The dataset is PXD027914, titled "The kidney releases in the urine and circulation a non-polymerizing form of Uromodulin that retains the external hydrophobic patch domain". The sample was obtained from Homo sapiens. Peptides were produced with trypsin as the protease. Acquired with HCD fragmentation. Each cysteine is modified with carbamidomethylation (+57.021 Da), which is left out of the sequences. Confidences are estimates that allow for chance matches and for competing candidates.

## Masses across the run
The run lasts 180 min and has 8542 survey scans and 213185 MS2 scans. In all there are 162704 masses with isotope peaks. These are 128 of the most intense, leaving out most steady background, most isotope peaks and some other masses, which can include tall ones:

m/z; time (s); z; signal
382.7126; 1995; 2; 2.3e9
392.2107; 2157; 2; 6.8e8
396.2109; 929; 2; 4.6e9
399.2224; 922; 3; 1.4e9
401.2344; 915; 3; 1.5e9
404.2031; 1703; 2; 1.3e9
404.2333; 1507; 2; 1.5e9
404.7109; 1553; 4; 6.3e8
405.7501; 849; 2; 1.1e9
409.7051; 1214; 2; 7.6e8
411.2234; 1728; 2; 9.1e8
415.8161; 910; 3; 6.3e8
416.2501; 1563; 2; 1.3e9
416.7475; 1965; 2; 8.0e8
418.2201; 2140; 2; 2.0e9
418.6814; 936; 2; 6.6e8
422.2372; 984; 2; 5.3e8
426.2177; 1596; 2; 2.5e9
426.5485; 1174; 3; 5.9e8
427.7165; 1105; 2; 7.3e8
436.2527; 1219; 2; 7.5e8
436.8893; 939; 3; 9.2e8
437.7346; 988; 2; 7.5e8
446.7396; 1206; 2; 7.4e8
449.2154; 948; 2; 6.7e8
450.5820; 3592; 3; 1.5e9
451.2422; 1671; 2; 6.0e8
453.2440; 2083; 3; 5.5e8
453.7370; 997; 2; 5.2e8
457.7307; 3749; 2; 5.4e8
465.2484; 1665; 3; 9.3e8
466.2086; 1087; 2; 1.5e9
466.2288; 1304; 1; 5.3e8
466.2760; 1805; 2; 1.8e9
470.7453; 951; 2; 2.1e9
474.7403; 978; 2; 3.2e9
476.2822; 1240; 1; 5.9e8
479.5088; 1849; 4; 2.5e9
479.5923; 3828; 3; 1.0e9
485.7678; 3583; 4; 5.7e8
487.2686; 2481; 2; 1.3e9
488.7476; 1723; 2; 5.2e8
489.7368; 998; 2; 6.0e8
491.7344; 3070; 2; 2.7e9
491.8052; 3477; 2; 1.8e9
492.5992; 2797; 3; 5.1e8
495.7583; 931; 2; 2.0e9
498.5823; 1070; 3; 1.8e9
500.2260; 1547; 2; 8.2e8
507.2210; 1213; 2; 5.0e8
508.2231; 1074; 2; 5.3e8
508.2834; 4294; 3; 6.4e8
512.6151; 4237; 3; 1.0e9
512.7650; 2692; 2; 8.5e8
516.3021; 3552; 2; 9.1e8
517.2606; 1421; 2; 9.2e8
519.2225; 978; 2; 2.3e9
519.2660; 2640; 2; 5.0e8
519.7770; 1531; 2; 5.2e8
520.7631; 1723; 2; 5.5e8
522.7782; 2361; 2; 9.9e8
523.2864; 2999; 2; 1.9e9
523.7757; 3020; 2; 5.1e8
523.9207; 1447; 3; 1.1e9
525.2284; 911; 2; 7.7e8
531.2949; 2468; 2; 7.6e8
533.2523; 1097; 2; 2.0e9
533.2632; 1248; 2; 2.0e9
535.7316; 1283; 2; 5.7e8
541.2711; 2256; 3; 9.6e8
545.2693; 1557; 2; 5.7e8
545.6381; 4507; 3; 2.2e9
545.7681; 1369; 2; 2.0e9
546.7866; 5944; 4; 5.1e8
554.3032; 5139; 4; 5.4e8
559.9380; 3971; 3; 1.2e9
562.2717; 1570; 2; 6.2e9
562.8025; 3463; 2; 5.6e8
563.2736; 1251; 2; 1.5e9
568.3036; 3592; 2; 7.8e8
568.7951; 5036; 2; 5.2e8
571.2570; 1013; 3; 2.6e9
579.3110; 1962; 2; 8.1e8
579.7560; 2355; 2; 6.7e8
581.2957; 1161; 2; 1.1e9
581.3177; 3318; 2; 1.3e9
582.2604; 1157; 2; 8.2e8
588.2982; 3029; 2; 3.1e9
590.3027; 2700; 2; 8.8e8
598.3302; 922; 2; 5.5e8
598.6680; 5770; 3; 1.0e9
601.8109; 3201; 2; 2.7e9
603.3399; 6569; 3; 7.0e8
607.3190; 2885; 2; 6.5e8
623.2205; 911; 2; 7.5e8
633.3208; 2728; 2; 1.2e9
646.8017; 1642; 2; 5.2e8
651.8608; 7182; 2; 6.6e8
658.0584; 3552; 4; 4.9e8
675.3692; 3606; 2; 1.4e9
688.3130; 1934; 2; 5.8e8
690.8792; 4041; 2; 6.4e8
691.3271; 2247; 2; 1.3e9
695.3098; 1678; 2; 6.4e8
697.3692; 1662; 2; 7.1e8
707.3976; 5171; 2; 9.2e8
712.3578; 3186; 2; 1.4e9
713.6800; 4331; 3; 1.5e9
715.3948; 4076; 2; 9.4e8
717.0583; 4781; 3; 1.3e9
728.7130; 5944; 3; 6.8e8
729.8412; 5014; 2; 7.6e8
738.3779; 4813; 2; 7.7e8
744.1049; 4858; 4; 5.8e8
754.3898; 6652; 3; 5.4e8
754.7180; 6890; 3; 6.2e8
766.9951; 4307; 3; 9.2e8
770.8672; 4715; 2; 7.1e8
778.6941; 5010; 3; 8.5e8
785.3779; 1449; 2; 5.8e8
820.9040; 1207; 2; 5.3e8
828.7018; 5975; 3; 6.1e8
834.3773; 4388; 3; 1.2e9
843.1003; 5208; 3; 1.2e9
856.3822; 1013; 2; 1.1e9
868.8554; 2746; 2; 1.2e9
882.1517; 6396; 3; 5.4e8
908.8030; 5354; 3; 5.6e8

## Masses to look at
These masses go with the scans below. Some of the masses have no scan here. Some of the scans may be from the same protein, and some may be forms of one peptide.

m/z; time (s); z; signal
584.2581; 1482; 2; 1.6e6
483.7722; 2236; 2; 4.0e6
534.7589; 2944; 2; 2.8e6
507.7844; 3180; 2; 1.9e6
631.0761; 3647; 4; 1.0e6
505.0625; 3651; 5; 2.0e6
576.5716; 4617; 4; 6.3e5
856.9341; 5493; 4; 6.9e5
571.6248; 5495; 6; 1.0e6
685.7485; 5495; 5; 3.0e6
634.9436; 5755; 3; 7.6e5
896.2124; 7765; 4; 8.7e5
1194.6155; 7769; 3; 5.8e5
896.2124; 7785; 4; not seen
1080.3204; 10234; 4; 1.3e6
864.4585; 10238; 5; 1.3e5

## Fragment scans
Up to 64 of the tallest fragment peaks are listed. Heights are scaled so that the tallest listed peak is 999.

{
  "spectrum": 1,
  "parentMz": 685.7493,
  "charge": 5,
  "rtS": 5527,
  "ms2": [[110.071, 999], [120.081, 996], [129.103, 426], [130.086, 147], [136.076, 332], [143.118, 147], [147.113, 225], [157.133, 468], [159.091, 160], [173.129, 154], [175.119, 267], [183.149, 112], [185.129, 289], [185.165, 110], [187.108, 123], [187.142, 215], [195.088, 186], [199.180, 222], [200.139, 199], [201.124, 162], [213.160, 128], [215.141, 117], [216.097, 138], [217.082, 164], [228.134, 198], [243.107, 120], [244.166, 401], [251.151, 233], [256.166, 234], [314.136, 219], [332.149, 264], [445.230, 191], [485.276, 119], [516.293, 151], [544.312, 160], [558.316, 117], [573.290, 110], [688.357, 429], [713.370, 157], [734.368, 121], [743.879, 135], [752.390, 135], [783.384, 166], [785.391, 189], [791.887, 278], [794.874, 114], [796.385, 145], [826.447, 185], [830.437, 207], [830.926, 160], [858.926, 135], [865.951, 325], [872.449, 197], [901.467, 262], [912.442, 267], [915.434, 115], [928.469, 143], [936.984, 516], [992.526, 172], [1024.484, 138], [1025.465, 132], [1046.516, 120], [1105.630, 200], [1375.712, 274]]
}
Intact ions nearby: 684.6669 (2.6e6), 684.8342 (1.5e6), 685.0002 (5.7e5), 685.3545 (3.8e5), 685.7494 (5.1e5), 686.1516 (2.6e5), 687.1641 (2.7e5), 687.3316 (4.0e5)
Matches:
* GHHILSETELHVNDVDTDVAHISFTLTQAPK 90%
Assigned peaks:
y1 +K 147.113
y2 +P 244.166
y5 +TQA 544.312
y10 1105.630
y16++ 872.449
b2 +GH 195.088
b3 +H 332.149
b4 +I 445.230
b5 +L 558.316
b13++ 734.368
b14++ +D 791.887
y1-H2O 129.103
y1-NH3 130.086
b3-H2O 314.136
b14-NH3++ 783.384
imm(H) 110.071
imm(F) 120.081

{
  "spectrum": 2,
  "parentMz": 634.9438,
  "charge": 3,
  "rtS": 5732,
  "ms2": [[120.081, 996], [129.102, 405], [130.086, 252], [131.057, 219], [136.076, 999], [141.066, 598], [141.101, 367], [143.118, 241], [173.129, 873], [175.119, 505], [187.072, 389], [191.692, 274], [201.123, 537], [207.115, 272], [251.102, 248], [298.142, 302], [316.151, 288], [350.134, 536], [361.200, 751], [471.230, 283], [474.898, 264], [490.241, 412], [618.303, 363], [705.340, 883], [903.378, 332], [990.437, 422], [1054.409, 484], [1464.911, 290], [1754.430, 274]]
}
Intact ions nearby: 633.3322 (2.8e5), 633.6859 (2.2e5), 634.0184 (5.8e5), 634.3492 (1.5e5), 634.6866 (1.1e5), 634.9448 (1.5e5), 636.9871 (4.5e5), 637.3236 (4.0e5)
Matches:
* ADSFN(deam)LSLSDM(ox)SQEWR 90%
Assigned peaks:
y1 +R 175.119
y2 +W 361.200
y3 +E 490.241
y4 +Q 618.303
y5 +S 705.340
b2 +AD 187.072
y8-CH4SO 990.437
internal N(deam)LS-H2O 298.142
internal N(deam)LS 316.151
internal DSF 350.134
imm(F) 120.081

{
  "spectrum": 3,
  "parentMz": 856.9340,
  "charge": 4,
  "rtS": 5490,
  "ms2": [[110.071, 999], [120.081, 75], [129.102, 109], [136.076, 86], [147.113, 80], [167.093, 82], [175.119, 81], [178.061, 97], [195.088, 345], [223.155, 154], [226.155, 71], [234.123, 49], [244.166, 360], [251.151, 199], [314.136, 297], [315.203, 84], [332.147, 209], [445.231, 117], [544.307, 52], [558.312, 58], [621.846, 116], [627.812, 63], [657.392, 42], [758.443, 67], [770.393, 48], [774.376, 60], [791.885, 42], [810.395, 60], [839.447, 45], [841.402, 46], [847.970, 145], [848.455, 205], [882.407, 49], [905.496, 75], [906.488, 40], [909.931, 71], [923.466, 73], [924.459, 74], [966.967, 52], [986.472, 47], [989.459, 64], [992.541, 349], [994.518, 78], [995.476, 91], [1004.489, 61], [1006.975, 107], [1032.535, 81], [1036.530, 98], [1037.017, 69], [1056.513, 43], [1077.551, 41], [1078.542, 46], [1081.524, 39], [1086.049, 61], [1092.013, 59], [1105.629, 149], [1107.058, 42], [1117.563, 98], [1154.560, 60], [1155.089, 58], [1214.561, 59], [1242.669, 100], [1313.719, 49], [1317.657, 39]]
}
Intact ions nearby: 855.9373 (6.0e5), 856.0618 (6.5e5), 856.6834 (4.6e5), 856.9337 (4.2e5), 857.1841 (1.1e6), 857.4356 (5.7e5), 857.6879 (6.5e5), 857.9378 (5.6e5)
The same neutral mass as scan 1, at another charge. Recurring here: that scan's b3, b4, b5, b14++, y1, y2, y5 and y10.
Matches:
* GHHILSETELHVNDVDTDVAHISFTLTQAPK 99%
Assigned peaks:
y1 +K 147.113
y2 +P 244.166
y3 +A 315.203
y5 +TQ 544.307
y6 +L 657.392
y7 +T 758.443
y8 +F 905.496
y9 +S 992.541
y10 +I 1105.629
y11 +H 1242.669
y11++ 621.846
y12 +A 1313.719
y19++ 1036.530
y20++ +V 1086.049
y21++ +H 1154.560
y29+++ 1077.551
b2 +GH 195.088
b3 +H 332.147
b4 +I 445.231
b5 +L 558.312
b7 +SE 774.376
b9 +TE 1004.489
b10 +L 1117.563
b11++ +H 627.812
b14++ +VND 791.885
b15++ +V 841.402
b18++ +DTD 1006.975
b19++ +V 1056.513
b20++ +A 1092.013
y1-H2O 129.102
y2-H2O 226.155
y24-NH3++ 1317.657
b3-H2O 314.136
b9-H2O 986.472
a2 167.093
internal HI-CO 223.155
internal HI 251.151
imm(H) 110.071
imm(F) 120.081

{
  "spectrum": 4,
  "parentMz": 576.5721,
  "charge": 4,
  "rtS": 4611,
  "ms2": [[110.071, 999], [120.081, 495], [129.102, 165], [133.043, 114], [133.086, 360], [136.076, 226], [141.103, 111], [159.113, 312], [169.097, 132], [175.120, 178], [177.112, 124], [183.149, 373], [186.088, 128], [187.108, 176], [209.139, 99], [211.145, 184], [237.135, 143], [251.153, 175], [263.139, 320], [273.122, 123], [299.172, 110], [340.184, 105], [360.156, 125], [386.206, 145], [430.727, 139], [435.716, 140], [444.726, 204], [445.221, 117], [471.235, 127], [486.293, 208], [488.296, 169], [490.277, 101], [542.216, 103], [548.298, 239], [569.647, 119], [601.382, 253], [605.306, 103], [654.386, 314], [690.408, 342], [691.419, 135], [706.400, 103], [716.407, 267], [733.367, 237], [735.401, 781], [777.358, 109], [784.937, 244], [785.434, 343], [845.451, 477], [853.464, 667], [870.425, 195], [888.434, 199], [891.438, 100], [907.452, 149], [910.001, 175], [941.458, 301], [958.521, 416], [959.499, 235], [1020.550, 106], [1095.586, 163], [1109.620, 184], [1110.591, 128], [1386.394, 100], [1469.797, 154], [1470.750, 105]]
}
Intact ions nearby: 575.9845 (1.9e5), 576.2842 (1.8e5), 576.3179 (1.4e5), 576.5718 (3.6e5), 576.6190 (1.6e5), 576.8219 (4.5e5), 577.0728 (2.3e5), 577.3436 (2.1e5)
Matches:
* VSGQILHVGGLFHLEDIKQGR 99%
Assigned peaks:
y1 +R 175.120
y4 +KQG 488.296
y5 +I 601.382
y6 +D 716.407
y7 +E 845.451
y8 +L 958.521
y9 +H 1095.586
y9++ 548.298
y13 1469.797
y14++ +V 784.937
y15++ +H 853.464
y16++ +L 910.001
y19+++ +GQI 706.400
b2 +VS 187.108
b7 735.401
b2-H2O 169.097
b15-H2O++ 785.434
a2 159.113
internal GQ 186.088
internal HV-CO 209.139
internal HV 237.135
internal LH 251.153
internal SGQ 273.122
internal GQI 299.172
internal SGQI 386.206
imm(H) 110.071
imm(F) 120.081

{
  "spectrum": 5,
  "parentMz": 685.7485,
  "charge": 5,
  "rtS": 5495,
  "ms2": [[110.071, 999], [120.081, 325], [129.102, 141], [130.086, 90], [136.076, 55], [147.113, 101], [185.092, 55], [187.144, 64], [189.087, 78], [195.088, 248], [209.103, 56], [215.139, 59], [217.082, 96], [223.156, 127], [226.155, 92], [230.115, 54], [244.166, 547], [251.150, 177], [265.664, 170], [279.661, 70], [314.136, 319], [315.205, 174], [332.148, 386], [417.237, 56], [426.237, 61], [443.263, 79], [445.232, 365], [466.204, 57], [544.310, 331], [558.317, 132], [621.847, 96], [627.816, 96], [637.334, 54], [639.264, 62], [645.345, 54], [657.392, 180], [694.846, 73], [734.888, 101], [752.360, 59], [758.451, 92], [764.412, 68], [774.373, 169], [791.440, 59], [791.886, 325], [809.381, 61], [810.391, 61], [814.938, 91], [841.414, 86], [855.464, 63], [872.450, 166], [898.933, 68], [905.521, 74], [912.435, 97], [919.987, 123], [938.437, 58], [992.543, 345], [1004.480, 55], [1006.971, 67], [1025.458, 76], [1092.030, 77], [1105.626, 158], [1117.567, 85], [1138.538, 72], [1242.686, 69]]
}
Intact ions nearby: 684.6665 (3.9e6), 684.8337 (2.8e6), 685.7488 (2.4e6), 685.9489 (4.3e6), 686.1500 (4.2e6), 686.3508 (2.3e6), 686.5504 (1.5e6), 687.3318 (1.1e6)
Same neutral mass as scan 3, in a different charge state and at about the same time. Shared peaks include scan 3's y2, y3, y5, y6, y9, y10, y11 and y11++.
Matches:
* GHHILSETELHVNDVDTDVAHISFTLTQAPK 99%
Assigned peaks:
y1 +K 147.113
y2 +P 244.166
y3 +A 315.205
y4 +Q 443.263
y5 +T 544.310
y6 +L 657.392
y9 +SFT 992.543
y10 +I 1105.626
y11 +H 1242.686
y11++ 621.847
y14++ +DVA 764.412
y15++ +T 814.938
y16++ +D 872.450
b2 +GH 195.088
b3 +H 332.148
b4 +I 445.232
b5 +L 558.317
b5++ 279.661
b6 +S 645.345
b9 +ETE 1004.480
b10 +L 1117.567
b11++ +H 627.816
b14++ +VND 791.886
b15++ +V 841.414
b16++ +D 898.933
b18++ +TD 1006.971
b20++ +VA 1092.030
y1-H2O 129.102
y1-NH3 130.086
y2-H2O 226.155
y4-NH3 426.237
b3-H2O 314.136
a4 417.237
internal TL-CO 187.144
internal SE-CO 189.087
internal AH 209.103
internal TL 215.139
internal SE 217.082
internal HI-CO 223.156
internal TQ 230.115
internal HI 251.150
internal HVND 466.204
imm(H) 110.071
imm(F) 120.081

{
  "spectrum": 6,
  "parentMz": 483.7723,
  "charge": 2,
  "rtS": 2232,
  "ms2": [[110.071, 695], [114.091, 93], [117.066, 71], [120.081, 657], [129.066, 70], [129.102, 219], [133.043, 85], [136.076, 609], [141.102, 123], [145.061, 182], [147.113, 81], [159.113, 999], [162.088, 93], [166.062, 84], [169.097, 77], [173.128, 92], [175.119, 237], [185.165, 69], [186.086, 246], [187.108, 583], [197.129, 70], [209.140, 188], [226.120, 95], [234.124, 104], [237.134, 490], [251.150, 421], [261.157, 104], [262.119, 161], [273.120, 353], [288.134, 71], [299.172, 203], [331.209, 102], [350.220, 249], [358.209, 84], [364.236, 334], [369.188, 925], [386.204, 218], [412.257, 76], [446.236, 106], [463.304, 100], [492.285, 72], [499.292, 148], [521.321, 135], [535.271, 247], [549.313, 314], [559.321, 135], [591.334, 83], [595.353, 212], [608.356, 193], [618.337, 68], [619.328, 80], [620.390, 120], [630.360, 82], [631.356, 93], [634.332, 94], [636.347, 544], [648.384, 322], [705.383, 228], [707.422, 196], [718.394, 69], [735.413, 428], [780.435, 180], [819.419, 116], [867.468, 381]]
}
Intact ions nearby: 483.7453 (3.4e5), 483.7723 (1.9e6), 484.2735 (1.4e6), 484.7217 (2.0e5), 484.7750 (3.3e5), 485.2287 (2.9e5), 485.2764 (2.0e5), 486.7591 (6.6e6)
Matches:
* VSGQILHVGG 99%
Assigned peaks:
y4 369.188
y6 +IL 595.353
y8 +GQ 780.435
y9 +S 867.468
b2 +VS 187.108
b7 735.413
b2-H2O 169.097
b3-H2O 226.120
b7-NH3 718.394
a2 159.113
a7 707.422
internal SGQ 273.120
internal GQI 299.172
internal LHV 350.220
internal ILH 364.236
internal SGQI 386.204
internal GQIL 412.257
internal ILHV 463.304
imm(H) 110.071

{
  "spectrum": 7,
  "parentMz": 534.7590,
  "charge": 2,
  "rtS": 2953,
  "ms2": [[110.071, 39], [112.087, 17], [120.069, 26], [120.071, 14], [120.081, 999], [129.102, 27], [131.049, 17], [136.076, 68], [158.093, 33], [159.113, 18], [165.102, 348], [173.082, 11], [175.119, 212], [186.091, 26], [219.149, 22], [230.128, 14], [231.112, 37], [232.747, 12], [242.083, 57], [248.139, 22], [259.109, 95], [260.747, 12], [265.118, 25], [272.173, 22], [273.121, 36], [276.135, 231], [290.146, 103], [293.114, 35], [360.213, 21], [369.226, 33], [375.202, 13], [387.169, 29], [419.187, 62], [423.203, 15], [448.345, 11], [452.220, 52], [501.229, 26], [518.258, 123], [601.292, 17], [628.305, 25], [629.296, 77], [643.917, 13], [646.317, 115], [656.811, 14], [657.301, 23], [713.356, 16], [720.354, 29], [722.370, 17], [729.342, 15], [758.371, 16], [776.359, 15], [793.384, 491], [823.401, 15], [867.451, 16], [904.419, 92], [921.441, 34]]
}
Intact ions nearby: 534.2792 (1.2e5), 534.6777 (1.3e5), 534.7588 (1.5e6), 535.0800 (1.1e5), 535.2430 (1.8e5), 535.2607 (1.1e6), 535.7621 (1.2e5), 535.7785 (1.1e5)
Matches:
* FQFQVEDR 99%
Assigned peaks:
y1 +R 175.119
y2 +D 290.146
y3 +E 419.187
y4 +V 518.258
y5 +Q 646.317
y6 +F 793.384
y7 +Q 921.441
b2 +FQ 276.135
b3 +F 423.203
y1-NH3 158.093
y2-NH3 273.121
y4-NH3 501.229
y5-H2O 628.305
y5-NH3 629.296
y6-NH3 776.359
y7-NH3 904.419
y7-H2O++ 452.220
b2-NH3 259.109
a2 248.139
internal FQV 375.202
imm(R-NH3) 112.087
imm(F) 120.081

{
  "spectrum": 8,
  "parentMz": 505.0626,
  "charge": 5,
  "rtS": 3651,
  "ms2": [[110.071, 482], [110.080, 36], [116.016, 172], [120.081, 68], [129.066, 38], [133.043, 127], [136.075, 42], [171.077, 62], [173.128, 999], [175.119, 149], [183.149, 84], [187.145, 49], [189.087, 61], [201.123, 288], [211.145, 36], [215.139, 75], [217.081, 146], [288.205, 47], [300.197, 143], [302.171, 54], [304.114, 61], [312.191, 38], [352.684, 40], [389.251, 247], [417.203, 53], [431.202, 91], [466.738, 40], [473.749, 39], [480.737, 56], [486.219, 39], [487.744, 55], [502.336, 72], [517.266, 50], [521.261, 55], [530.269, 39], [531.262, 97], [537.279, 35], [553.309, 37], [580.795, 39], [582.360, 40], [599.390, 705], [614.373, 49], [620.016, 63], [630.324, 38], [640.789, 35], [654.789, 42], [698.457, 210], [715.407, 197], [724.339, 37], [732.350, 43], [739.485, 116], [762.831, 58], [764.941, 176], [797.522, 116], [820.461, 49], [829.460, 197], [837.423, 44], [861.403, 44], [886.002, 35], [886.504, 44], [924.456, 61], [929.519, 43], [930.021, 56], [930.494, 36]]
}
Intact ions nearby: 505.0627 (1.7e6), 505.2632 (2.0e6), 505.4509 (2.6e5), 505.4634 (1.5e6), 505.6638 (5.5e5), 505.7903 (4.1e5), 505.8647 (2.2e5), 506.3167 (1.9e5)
Matches:
* SLTDSCSLEVSDRHHVVPITLR 99%
Assigned peaks:
y1 +R 175.119
y2 +L 288.205
y3 +T 389.251
y4 +I 502.336
y5 +P 599.390
y5++ 300.197
y6 +V 698.457
y7 +V 797.522
y10++ +RHH 614.373
y12++ +SD 715.407
y13++ +V 764.941
y14++ +E 829.460
y14+++ 553.309
y15++ +L 886.002
y16++ +S 929.519
y16+++ 620.016
b2 +SL 201.123
b3 +T 302.171
b4 +D 417.203
y5-NH3 582.360
y14-H2O++ 820.461
b5-H2O 486.219
a2 173.128
internal PI-CO 183.149
internal LT-CO 187.145
internal TD-CO 189.087
internal PI 211.145
internal LT 215.139
internal TD 217.081
internal TDS 304.114
internal PIT 312.191
imm(H) 110.071
imm(C(cam)) 133.043
y15++ M+1 886.504
y16++ M+1 930.021

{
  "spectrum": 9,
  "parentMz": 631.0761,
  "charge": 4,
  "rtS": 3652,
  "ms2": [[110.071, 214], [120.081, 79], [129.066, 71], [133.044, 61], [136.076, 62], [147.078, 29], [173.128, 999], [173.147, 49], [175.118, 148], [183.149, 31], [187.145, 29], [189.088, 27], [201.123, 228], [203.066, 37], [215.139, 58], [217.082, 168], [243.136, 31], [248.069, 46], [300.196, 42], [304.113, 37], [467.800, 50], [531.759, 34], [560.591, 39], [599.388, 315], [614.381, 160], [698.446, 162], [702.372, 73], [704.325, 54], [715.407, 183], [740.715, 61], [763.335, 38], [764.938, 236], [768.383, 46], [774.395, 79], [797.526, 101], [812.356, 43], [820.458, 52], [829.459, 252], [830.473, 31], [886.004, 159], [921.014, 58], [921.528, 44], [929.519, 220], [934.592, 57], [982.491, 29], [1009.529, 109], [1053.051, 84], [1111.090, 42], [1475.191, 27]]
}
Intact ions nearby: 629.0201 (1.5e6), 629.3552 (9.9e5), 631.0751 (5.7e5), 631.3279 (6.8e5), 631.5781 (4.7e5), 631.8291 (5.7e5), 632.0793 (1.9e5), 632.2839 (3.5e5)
Same neutral mass as scan 8, at another charge and at about the same time. Shared peaks include that scan's y6, y7, y10++, y12++, y13++, y14++, y15++ and y16++.
Matches:
* SLTDSCSLEVSDRHHVVPITLR 99%
Assigned peaks:
y1 +R 175.118
y5 599.388
y5++ 300.196
y6 +V 698.446
y7 +V 797.526
y8 +H 934.592
y8++ 467.800
y10++ +RH 614.381
y12++ +SD 715.407
y13++ +V 764.938
y14++ +E 829.459
y15++ +L 886.004
y16++ +S 929.519
y17++ +C 1009.529
y18++ +S 1053.051
y18+++ 702.372
y19+++ +D 740.715
y20+++ +T 774.395
b2 +SL 201.123
y14-H2O++ 820.458
y16-NH3++ 921.014
a2 173.128
internal LT-CO 187.145
internal TD-CO 189.088
internal DS 203.066
internal LT 215.139
internal TD 217.082
internal LE 243.136
internal SC 248.069
internal TDS 304.113
imm(H) 110.071
imm(C(cam)) 133.044

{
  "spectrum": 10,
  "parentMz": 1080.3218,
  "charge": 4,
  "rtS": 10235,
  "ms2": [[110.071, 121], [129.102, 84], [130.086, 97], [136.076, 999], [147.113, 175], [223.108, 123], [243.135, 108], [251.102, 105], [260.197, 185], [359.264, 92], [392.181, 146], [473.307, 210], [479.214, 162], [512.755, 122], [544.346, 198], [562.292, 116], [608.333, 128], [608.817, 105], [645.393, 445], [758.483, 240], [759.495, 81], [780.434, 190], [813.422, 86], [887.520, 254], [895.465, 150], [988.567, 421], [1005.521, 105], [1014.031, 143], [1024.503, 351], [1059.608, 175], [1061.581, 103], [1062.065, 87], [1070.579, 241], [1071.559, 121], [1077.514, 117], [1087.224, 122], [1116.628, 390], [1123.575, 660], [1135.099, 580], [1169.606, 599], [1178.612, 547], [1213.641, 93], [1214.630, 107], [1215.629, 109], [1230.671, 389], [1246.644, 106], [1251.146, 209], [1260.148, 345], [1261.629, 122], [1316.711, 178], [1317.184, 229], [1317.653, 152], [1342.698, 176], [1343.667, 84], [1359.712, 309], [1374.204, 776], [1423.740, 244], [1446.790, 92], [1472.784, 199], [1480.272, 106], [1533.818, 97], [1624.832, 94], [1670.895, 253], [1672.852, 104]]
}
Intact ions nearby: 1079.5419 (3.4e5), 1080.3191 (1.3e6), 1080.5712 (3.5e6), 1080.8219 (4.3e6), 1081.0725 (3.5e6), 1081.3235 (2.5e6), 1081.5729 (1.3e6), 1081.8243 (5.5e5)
Matches:
* VNVRPVDDEVPILSHPTGTLESYLDVLENGATEITANVIK 99%
Assigned peaks:
y1 +K 147.113
y2 +I 260.197
y3 +V 359.264
y4 +N 473.307
y5 +A 544.346
y6 +T 645.393
y7 +I 758.483
y8 +E 887.520
y9 +T 988.567
y10 +A 1059.608
y11 +G 1116.628
y12 +N 1230.671
y13 +E 1359.712
y14 +L 1472.784
b7 780.434
b8 +D 895.465
b9 +E 1024.503
b9++ 512.755
b10 +V 1123.575
b10++ 562.292
b13 +PIL 1446.790
b14 +S 1533.818
b15 +H 1670.895
b19++ 1014.031
b20++ +L 1070.579
b21++ +E 1135.099
b22++ +S 1178.612
b23++ +Y 1260.148
b25++ +LD 1374.204
b26++ +V 1423.740
b27++ +L 1480.272
b30+++ +ENG 1087.224
y1-H2O 129.102
y1-NH3 130.086
y12-NH3 1213.641
y13-NH3 1342.698
b19-NH3++ 1005.521
b20-H2O++ 1061.581
b20-NH3++ 1062.065
b22-H2O++ 1169.606
b23-H2O++ 1251.146
internal SY-CO 223.108
internal LE 243.135
internal SY 251.102
internal YLD 392.181
internal SYLD 479.214
imm(H) 110.071
imm(Y) 136.076

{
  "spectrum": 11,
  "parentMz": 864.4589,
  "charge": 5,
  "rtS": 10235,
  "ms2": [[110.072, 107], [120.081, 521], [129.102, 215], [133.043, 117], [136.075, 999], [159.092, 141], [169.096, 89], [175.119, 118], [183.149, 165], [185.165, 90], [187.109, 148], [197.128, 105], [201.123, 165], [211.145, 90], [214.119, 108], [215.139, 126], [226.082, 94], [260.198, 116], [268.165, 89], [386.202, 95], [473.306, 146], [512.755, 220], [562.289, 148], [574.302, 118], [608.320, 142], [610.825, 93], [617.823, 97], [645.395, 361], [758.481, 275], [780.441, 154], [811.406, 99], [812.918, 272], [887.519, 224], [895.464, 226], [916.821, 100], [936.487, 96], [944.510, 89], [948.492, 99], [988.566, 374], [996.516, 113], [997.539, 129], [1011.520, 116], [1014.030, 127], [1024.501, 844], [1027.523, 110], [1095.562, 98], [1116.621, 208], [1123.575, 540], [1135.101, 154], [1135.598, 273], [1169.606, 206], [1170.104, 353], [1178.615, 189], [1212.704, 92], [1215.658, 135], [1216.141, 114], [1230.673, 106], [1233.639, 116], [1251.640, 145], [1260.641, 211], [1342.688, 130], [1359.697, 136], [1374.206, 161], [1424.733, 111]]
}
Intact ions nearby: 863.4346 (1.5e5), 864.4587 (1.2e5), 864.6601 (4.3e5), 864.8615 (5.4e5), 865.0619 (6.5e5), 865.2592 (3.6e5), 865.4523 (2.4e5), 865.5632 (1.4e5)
Same neutral mass as scan 10, in a different charge state and at about the same time. The peaks in common include scan 10's y4, y6, y7, y8, y9, y11, y12 and y13.
Matches:
* VNVRPVDDEVPILSHPTGTLESYLDVLENGATEITANVIK 99%
Assigned peaks:
y2 +IK 260.198
y4 +NV 473.306
y6 +TA 645.395
y7 +I 758.481
y8 +E 887.519
y9 +T 988.566
y11 +GA 1116.621
y12 +N 1230.673
y13 +E 1359.697
y35+++ 1251.640
b2 +VN 214.119
b7 780.441
b8 +D 895.464
b9 +E 1024.501
b9++ 512.755
b10 +V 1123.575
b10++ 562.289
b11++ +P 610.825
b19++ 1014.030
b21++ +LE 1135.101
b22++ +S 1178.615
b25++ +YLD 1374.206
y1-H2O 129.102
y13-NH3 1342.688
b22-H2O++ 1169.606
b22-NH3++ 1170.104
a9 996.516
internal PI-CO 183.149
internal PV 197.128
internal LS 201.123
internal PI 211.145
internal TL 215.139
internal TANV 386.202
imm(H) 110.072
imm(Y) 136.075
b21++ M+1 1135.598

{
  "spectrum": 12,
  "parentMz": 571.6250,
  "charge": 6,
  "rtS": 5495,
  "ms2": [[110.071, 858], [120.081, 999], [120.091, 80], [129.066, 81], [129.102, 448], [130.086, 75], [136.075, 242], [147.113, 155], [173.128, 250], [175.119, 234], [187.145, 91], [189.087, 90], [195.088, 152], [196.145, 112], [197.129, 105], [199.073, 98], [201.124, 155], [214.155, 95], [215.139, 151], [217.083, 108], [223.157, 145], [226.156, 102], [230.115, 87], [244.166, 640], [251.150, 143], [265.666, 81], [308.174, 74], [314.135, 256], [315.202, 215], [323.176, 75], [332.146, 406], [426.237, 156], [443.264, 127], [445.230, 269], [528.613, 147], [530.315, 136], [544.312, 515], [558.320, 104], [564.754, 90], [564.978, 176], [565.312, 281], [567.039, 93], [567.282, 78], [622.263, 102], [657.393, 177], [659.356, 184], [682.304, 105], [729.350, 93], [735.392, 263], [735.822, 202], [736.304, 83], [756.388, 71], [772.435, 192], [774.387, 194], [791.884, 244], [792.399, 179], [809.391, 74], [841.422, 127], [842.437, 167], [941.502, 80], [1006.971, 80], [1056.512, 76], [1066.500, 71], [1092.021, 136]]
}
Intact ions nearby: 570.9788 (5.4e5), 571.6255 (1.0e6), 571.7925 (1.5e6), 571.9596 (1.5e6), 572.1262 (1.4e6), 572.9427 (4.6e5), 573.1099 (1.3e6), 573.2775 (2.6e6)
The same neutral mass as scan 5, at another charge and at about the same time. Recurring here: scan 5's b18++, b20++, y1, y2, y3, y4, y5 and y6.
Matches:
* GHHILSETELHVNDVDTDVAHISFTLTQAPK 99%
Assigned peaks:
y1 +K 147.113
y2 +P 244.166
y3 +A 315.202
y4 +Q 443.264
y5 +T 544.312
y6 +L 657.393
b2 +GH 195.088
b3 +H 332.146
b4 +I 445.230
b5 +L 558.320
b6++ +S 323.176
b7 +E 774.387
b14++ 791.884
b15++ +V 841.422
b18++ +DTD 1006.971
b19++ +V 1056.512
b20++ +A 1092.021
y1-H2O 129.102
y1-NH3 130.086
y2-H2O 226.156
y4-NH3 426.237
b3-H2O 314.135
b7-H2O 756.388
internal LS-CO 173.128
internal TL-CO 187.145
internal SE-CO 189.087
internal TL-H2O 197.129
internal SE-H2O 199.073
internal LS 201.124
internal TL 215.139
internal SE 217.083
internal HI-CO 223.157
internal TQ 230.115
internal HI 251.150
internal VAH 308.174
imm(H) 110.071
imm(F) 120.081

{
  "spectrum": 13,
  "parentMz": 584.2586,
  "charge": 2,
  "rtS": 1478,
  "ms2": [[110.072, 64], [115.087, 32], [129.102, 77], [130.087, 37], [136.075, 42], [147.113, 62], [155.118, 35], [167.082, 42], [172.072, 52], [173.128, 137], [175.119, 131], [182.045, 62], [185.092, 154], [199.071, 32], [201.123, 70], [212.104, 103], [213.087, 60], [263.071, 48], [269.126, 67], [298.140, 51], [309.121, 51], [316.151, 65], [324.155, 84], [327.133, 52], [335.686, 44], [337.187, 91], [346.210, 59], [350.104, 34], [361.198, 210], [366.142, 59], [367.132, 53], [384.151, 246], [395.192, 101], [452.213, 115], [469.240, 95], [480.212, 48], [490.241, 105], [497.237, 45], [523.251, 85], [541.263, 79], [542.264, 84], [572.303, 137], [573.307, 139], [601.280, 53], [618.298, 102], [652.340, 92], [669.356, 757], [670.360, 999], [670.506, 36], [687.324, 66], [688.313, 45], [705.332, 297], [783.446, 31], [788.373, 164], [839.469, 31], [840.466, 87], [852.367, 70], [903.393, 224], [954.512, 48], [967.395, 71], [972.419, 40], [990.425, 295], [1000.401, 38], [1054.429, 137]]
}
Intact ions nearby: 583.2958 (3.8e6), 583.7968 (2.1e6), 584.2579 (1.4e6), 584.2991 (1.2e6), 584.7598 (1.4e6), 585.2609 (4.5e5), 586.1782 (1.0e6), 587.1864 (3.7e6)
Compared with scan 2, the neutral mass is about 735.31 Da lighter. Shared peaks include scan 2's y1, y2, y3, y4 and y5.
Matches:
* LSDM(ox)SQEWR 99%
Assigned peaks:
y1 +R 175.119
y2 +W 361.198
y3 +E 490.241
y4 +Q 618.298
y5 +S 705.332
y6 +M(ox) 852.367
y7 +D 967.395
y8 +S 1054.429
b2 +LS 201.123
b3 +D 316.151
y5-H2O 687.324
y6-CH4SO 788.373
y7-CH4SO 903.393
y8-CH4SO 990.425
b3-H2O 298.140
a2 173.128
internal SDM(ox) 350.104

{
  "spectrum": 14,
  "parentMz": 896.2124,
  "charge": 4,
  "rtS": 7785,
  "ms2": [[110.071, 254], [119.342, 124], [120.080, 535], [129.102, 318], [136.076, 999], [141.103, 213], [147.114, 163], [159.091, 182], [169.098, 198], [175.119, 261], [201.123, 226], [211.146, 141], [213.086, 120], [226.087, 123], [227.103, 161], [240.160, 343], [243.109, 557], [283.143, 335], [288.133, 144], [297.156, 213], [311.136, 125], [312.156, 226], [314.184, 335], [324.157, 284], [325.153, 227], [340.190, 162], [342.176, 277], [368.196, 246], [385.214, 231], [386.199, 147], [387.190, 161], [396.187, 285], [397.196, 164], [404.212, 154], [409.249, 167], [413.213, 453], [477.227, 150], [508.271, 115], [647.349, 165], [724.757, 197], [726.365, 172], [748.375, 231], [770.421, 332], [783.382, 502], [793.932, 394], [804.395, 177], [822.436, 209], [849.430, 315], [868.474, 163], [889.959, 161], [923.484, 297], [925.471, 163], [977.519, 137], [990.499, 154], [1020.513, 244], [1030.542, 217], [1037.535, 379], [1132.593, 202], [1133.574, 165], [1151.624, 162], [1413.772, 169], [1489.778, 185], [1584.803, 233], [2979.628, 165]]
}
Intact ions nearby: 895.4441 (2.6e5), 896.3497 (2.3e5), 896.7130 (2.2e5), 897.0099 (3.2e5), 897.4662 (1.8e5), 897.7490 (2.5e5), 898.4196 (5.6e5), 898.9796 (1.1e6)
Matches:
* AGNVAPGTFTLYLHPVDNQPPEILNTGFTIQEK 90%
Assigned peaks:
y1 +K 147.114
y3 +QE 404.212
y7 822.436
y8 +T 923.484
y9 +N 1037.535
y13 1489.778
y14++ +P 793.932
b3 +AGN 243.109
b4 +V 342.176
b5 +A 413.213
y1-H2O 129.102
y3-H2O 386.199
y3-NH3 387.190
y6-NH3 748.375
y9-NH3 1020.513
y10-H2O 1132.593
y10-NH3 1133.574
y15-NH3++ 849.430
b4-NH3 325.153
b5-NH3 396.187
b18-H2O++ 925.471
a4 314.184
internal AP-CO 141.103
internal AP 169.098
internal PE 227.103
internal PVD 312.156
internal PPE 324.157
imm(H) 110.071
imm(F) 120.080
imm(Y) 136.076

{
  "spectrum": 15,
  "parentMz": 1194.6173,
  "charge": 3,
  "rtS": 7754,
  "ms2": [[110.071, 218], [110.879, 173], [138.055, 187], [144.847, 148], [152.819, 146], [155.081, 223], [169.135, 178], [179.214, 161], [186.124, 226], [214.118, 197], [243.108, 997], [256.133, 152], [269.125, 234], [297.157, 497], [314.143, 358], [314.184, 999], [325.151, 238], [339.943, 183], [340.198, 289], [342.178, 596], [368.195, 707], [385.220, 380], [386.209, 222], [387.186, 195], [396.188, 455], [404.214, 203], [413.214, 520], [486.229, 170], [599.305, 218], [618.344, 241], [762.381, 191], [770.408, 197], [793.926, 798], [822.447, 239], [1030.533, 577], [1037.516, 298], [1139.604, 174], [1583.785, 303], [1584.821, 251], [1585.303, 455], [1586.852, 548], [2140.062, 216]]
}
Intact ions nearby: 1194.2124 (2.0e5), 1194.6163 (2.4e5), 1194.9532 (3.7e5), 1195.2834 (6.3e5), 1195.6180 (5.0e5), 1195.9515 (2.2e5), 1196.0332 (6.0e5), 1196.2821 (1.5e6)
Same neutral mass as scan 14, in a different charge state. Shared peaks include scan 14's b3, b4, b5, y3, y7, y9 and y14++.
Matches:
* AGNVAPGTFTLYLHPVDNQPPEILNTGFTIQEK 90%
Assigned peaks:
y3 +QEK 404.214
y5 +TI 618.344
y7 +GF 822.447
y9 +NT 1037.516
y14 1586.852
y14++ 793.926
y19 2140.062
y28++ 1585.303
b3 +AGN 243.108
b4 +V 342.178
b5 +A 413.214
b15++ 770.408
y3-H2O 386.209
y3-NH3 387.186
b4-NH3 325.151
b5-NH3 396.188
a4 314.184
a5 385.220
internal PG 155.081
internal NV-CO 186.124
internal NV 214.118
imm(H) 110.071

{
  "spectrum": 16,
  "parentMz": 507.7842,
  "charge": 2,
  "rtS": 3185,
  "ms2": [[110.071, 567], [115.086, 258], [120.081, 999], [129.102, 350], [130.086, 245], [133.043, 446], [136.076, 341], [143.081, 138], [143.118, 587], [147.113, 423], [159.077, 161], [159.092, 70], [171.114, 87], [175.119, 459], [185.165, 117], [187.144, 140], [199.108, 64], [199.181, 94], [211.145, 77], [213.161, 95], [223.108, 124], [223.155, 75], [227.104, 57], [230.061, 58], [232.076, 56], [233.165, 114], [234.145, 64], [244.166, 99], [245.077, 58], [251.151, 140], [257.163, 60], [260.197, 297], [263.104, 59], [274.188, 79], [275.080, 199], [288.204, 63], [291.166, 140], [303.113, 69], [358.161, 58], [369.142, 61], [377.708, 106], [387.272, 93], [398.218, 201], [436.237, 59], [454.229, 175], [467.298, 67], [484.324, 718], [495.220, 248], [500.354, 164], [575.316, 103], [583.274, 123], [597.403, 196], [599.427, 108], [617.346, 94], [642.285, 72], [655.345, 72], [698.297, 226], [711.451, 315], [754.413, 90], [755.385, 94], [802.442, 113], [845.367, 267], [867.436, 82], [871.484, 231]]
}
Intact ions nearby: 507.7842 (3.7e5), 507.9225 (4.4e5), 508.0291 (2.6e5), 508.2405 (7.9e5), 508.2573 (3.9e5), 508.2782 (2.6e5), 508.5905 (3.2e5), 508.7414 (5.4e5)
Matches:
* LFHLEDIK 95%
Assigned peaks:
y1 +K 147.113
y2 +I 260.197
y5 +LED 617.346
y6 +H 754.413
y6++ 377.708
b3 +LFH 398.218
y1-H2O 129.102
y1-NH3 130.086
a2 233.165
internal LED 358.161
internal HLED 495.220
imm(H) 110.071
imm(F) 120.081

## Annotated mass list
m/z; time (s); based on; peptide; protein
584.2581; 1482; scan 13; LSDM(ox)SQEWR; FREM2
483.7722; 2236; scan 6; VSGQILHVGG; FREM2
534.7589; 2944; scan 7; FQFQVEDR; FREM2
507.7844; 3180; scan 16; LFHLEDIK; FREM2
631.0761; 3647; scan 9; SLTDSCSLEVSDRHHVVPITLR; FREM2
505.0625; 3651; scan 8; SLTDSCSLEVSDRHHVVPITLR; FREM2
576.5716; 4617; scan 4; VSGQILHVGGLFHLEDIKQGR; FREM2
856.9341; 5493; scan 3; GHHILSETELHVNDVDTDVAHISFTLTQAPK; FREM2
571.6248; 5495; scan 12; GHHILSETELHVNDVDTDVAHISFTLTQAPK; FREM2
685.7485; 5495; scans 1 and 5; GHHILSETELHVNDVDTDVAHISFTLTQAPK; FREM2
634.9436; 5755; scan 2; ADSFN(deam)LSLSDM(ox)SQEWR; FREM2
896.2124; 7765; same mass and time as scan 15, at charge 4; AGNVAPGTFTLYLHPVDNQPPEILNTGFTIQEK; FREM2
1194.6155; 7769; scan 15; AGNVAPGTFTLYLHPVDNQPPEILNTGFTIQEK; FREM2
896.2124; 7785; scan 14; AGNVAPGTFTLYLHPVDNQPPEILNTGFTIQEK; FREM2
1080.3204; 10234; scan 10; VNVRPVDDEVPILSHPTGTLESYLDVLENGATEITANVIK; FREM2
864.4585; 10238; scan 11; VNVRPVDDEVPILSHPTGTLESYLDVLENGATEITANVIK; FREM2

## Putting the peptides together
- Scans 1, 2, 3, 4, 5, 6, 7, 8, 9, 10, 11, 12, 13, 14, 15 and 16: 10 peptides of FRAS1-related extracellular matrix protein 2 (FREM2, Q5SZK8). These scans cover residues 802-873, 879-899, 909-970 and 1029-1044 of its 3169 residues.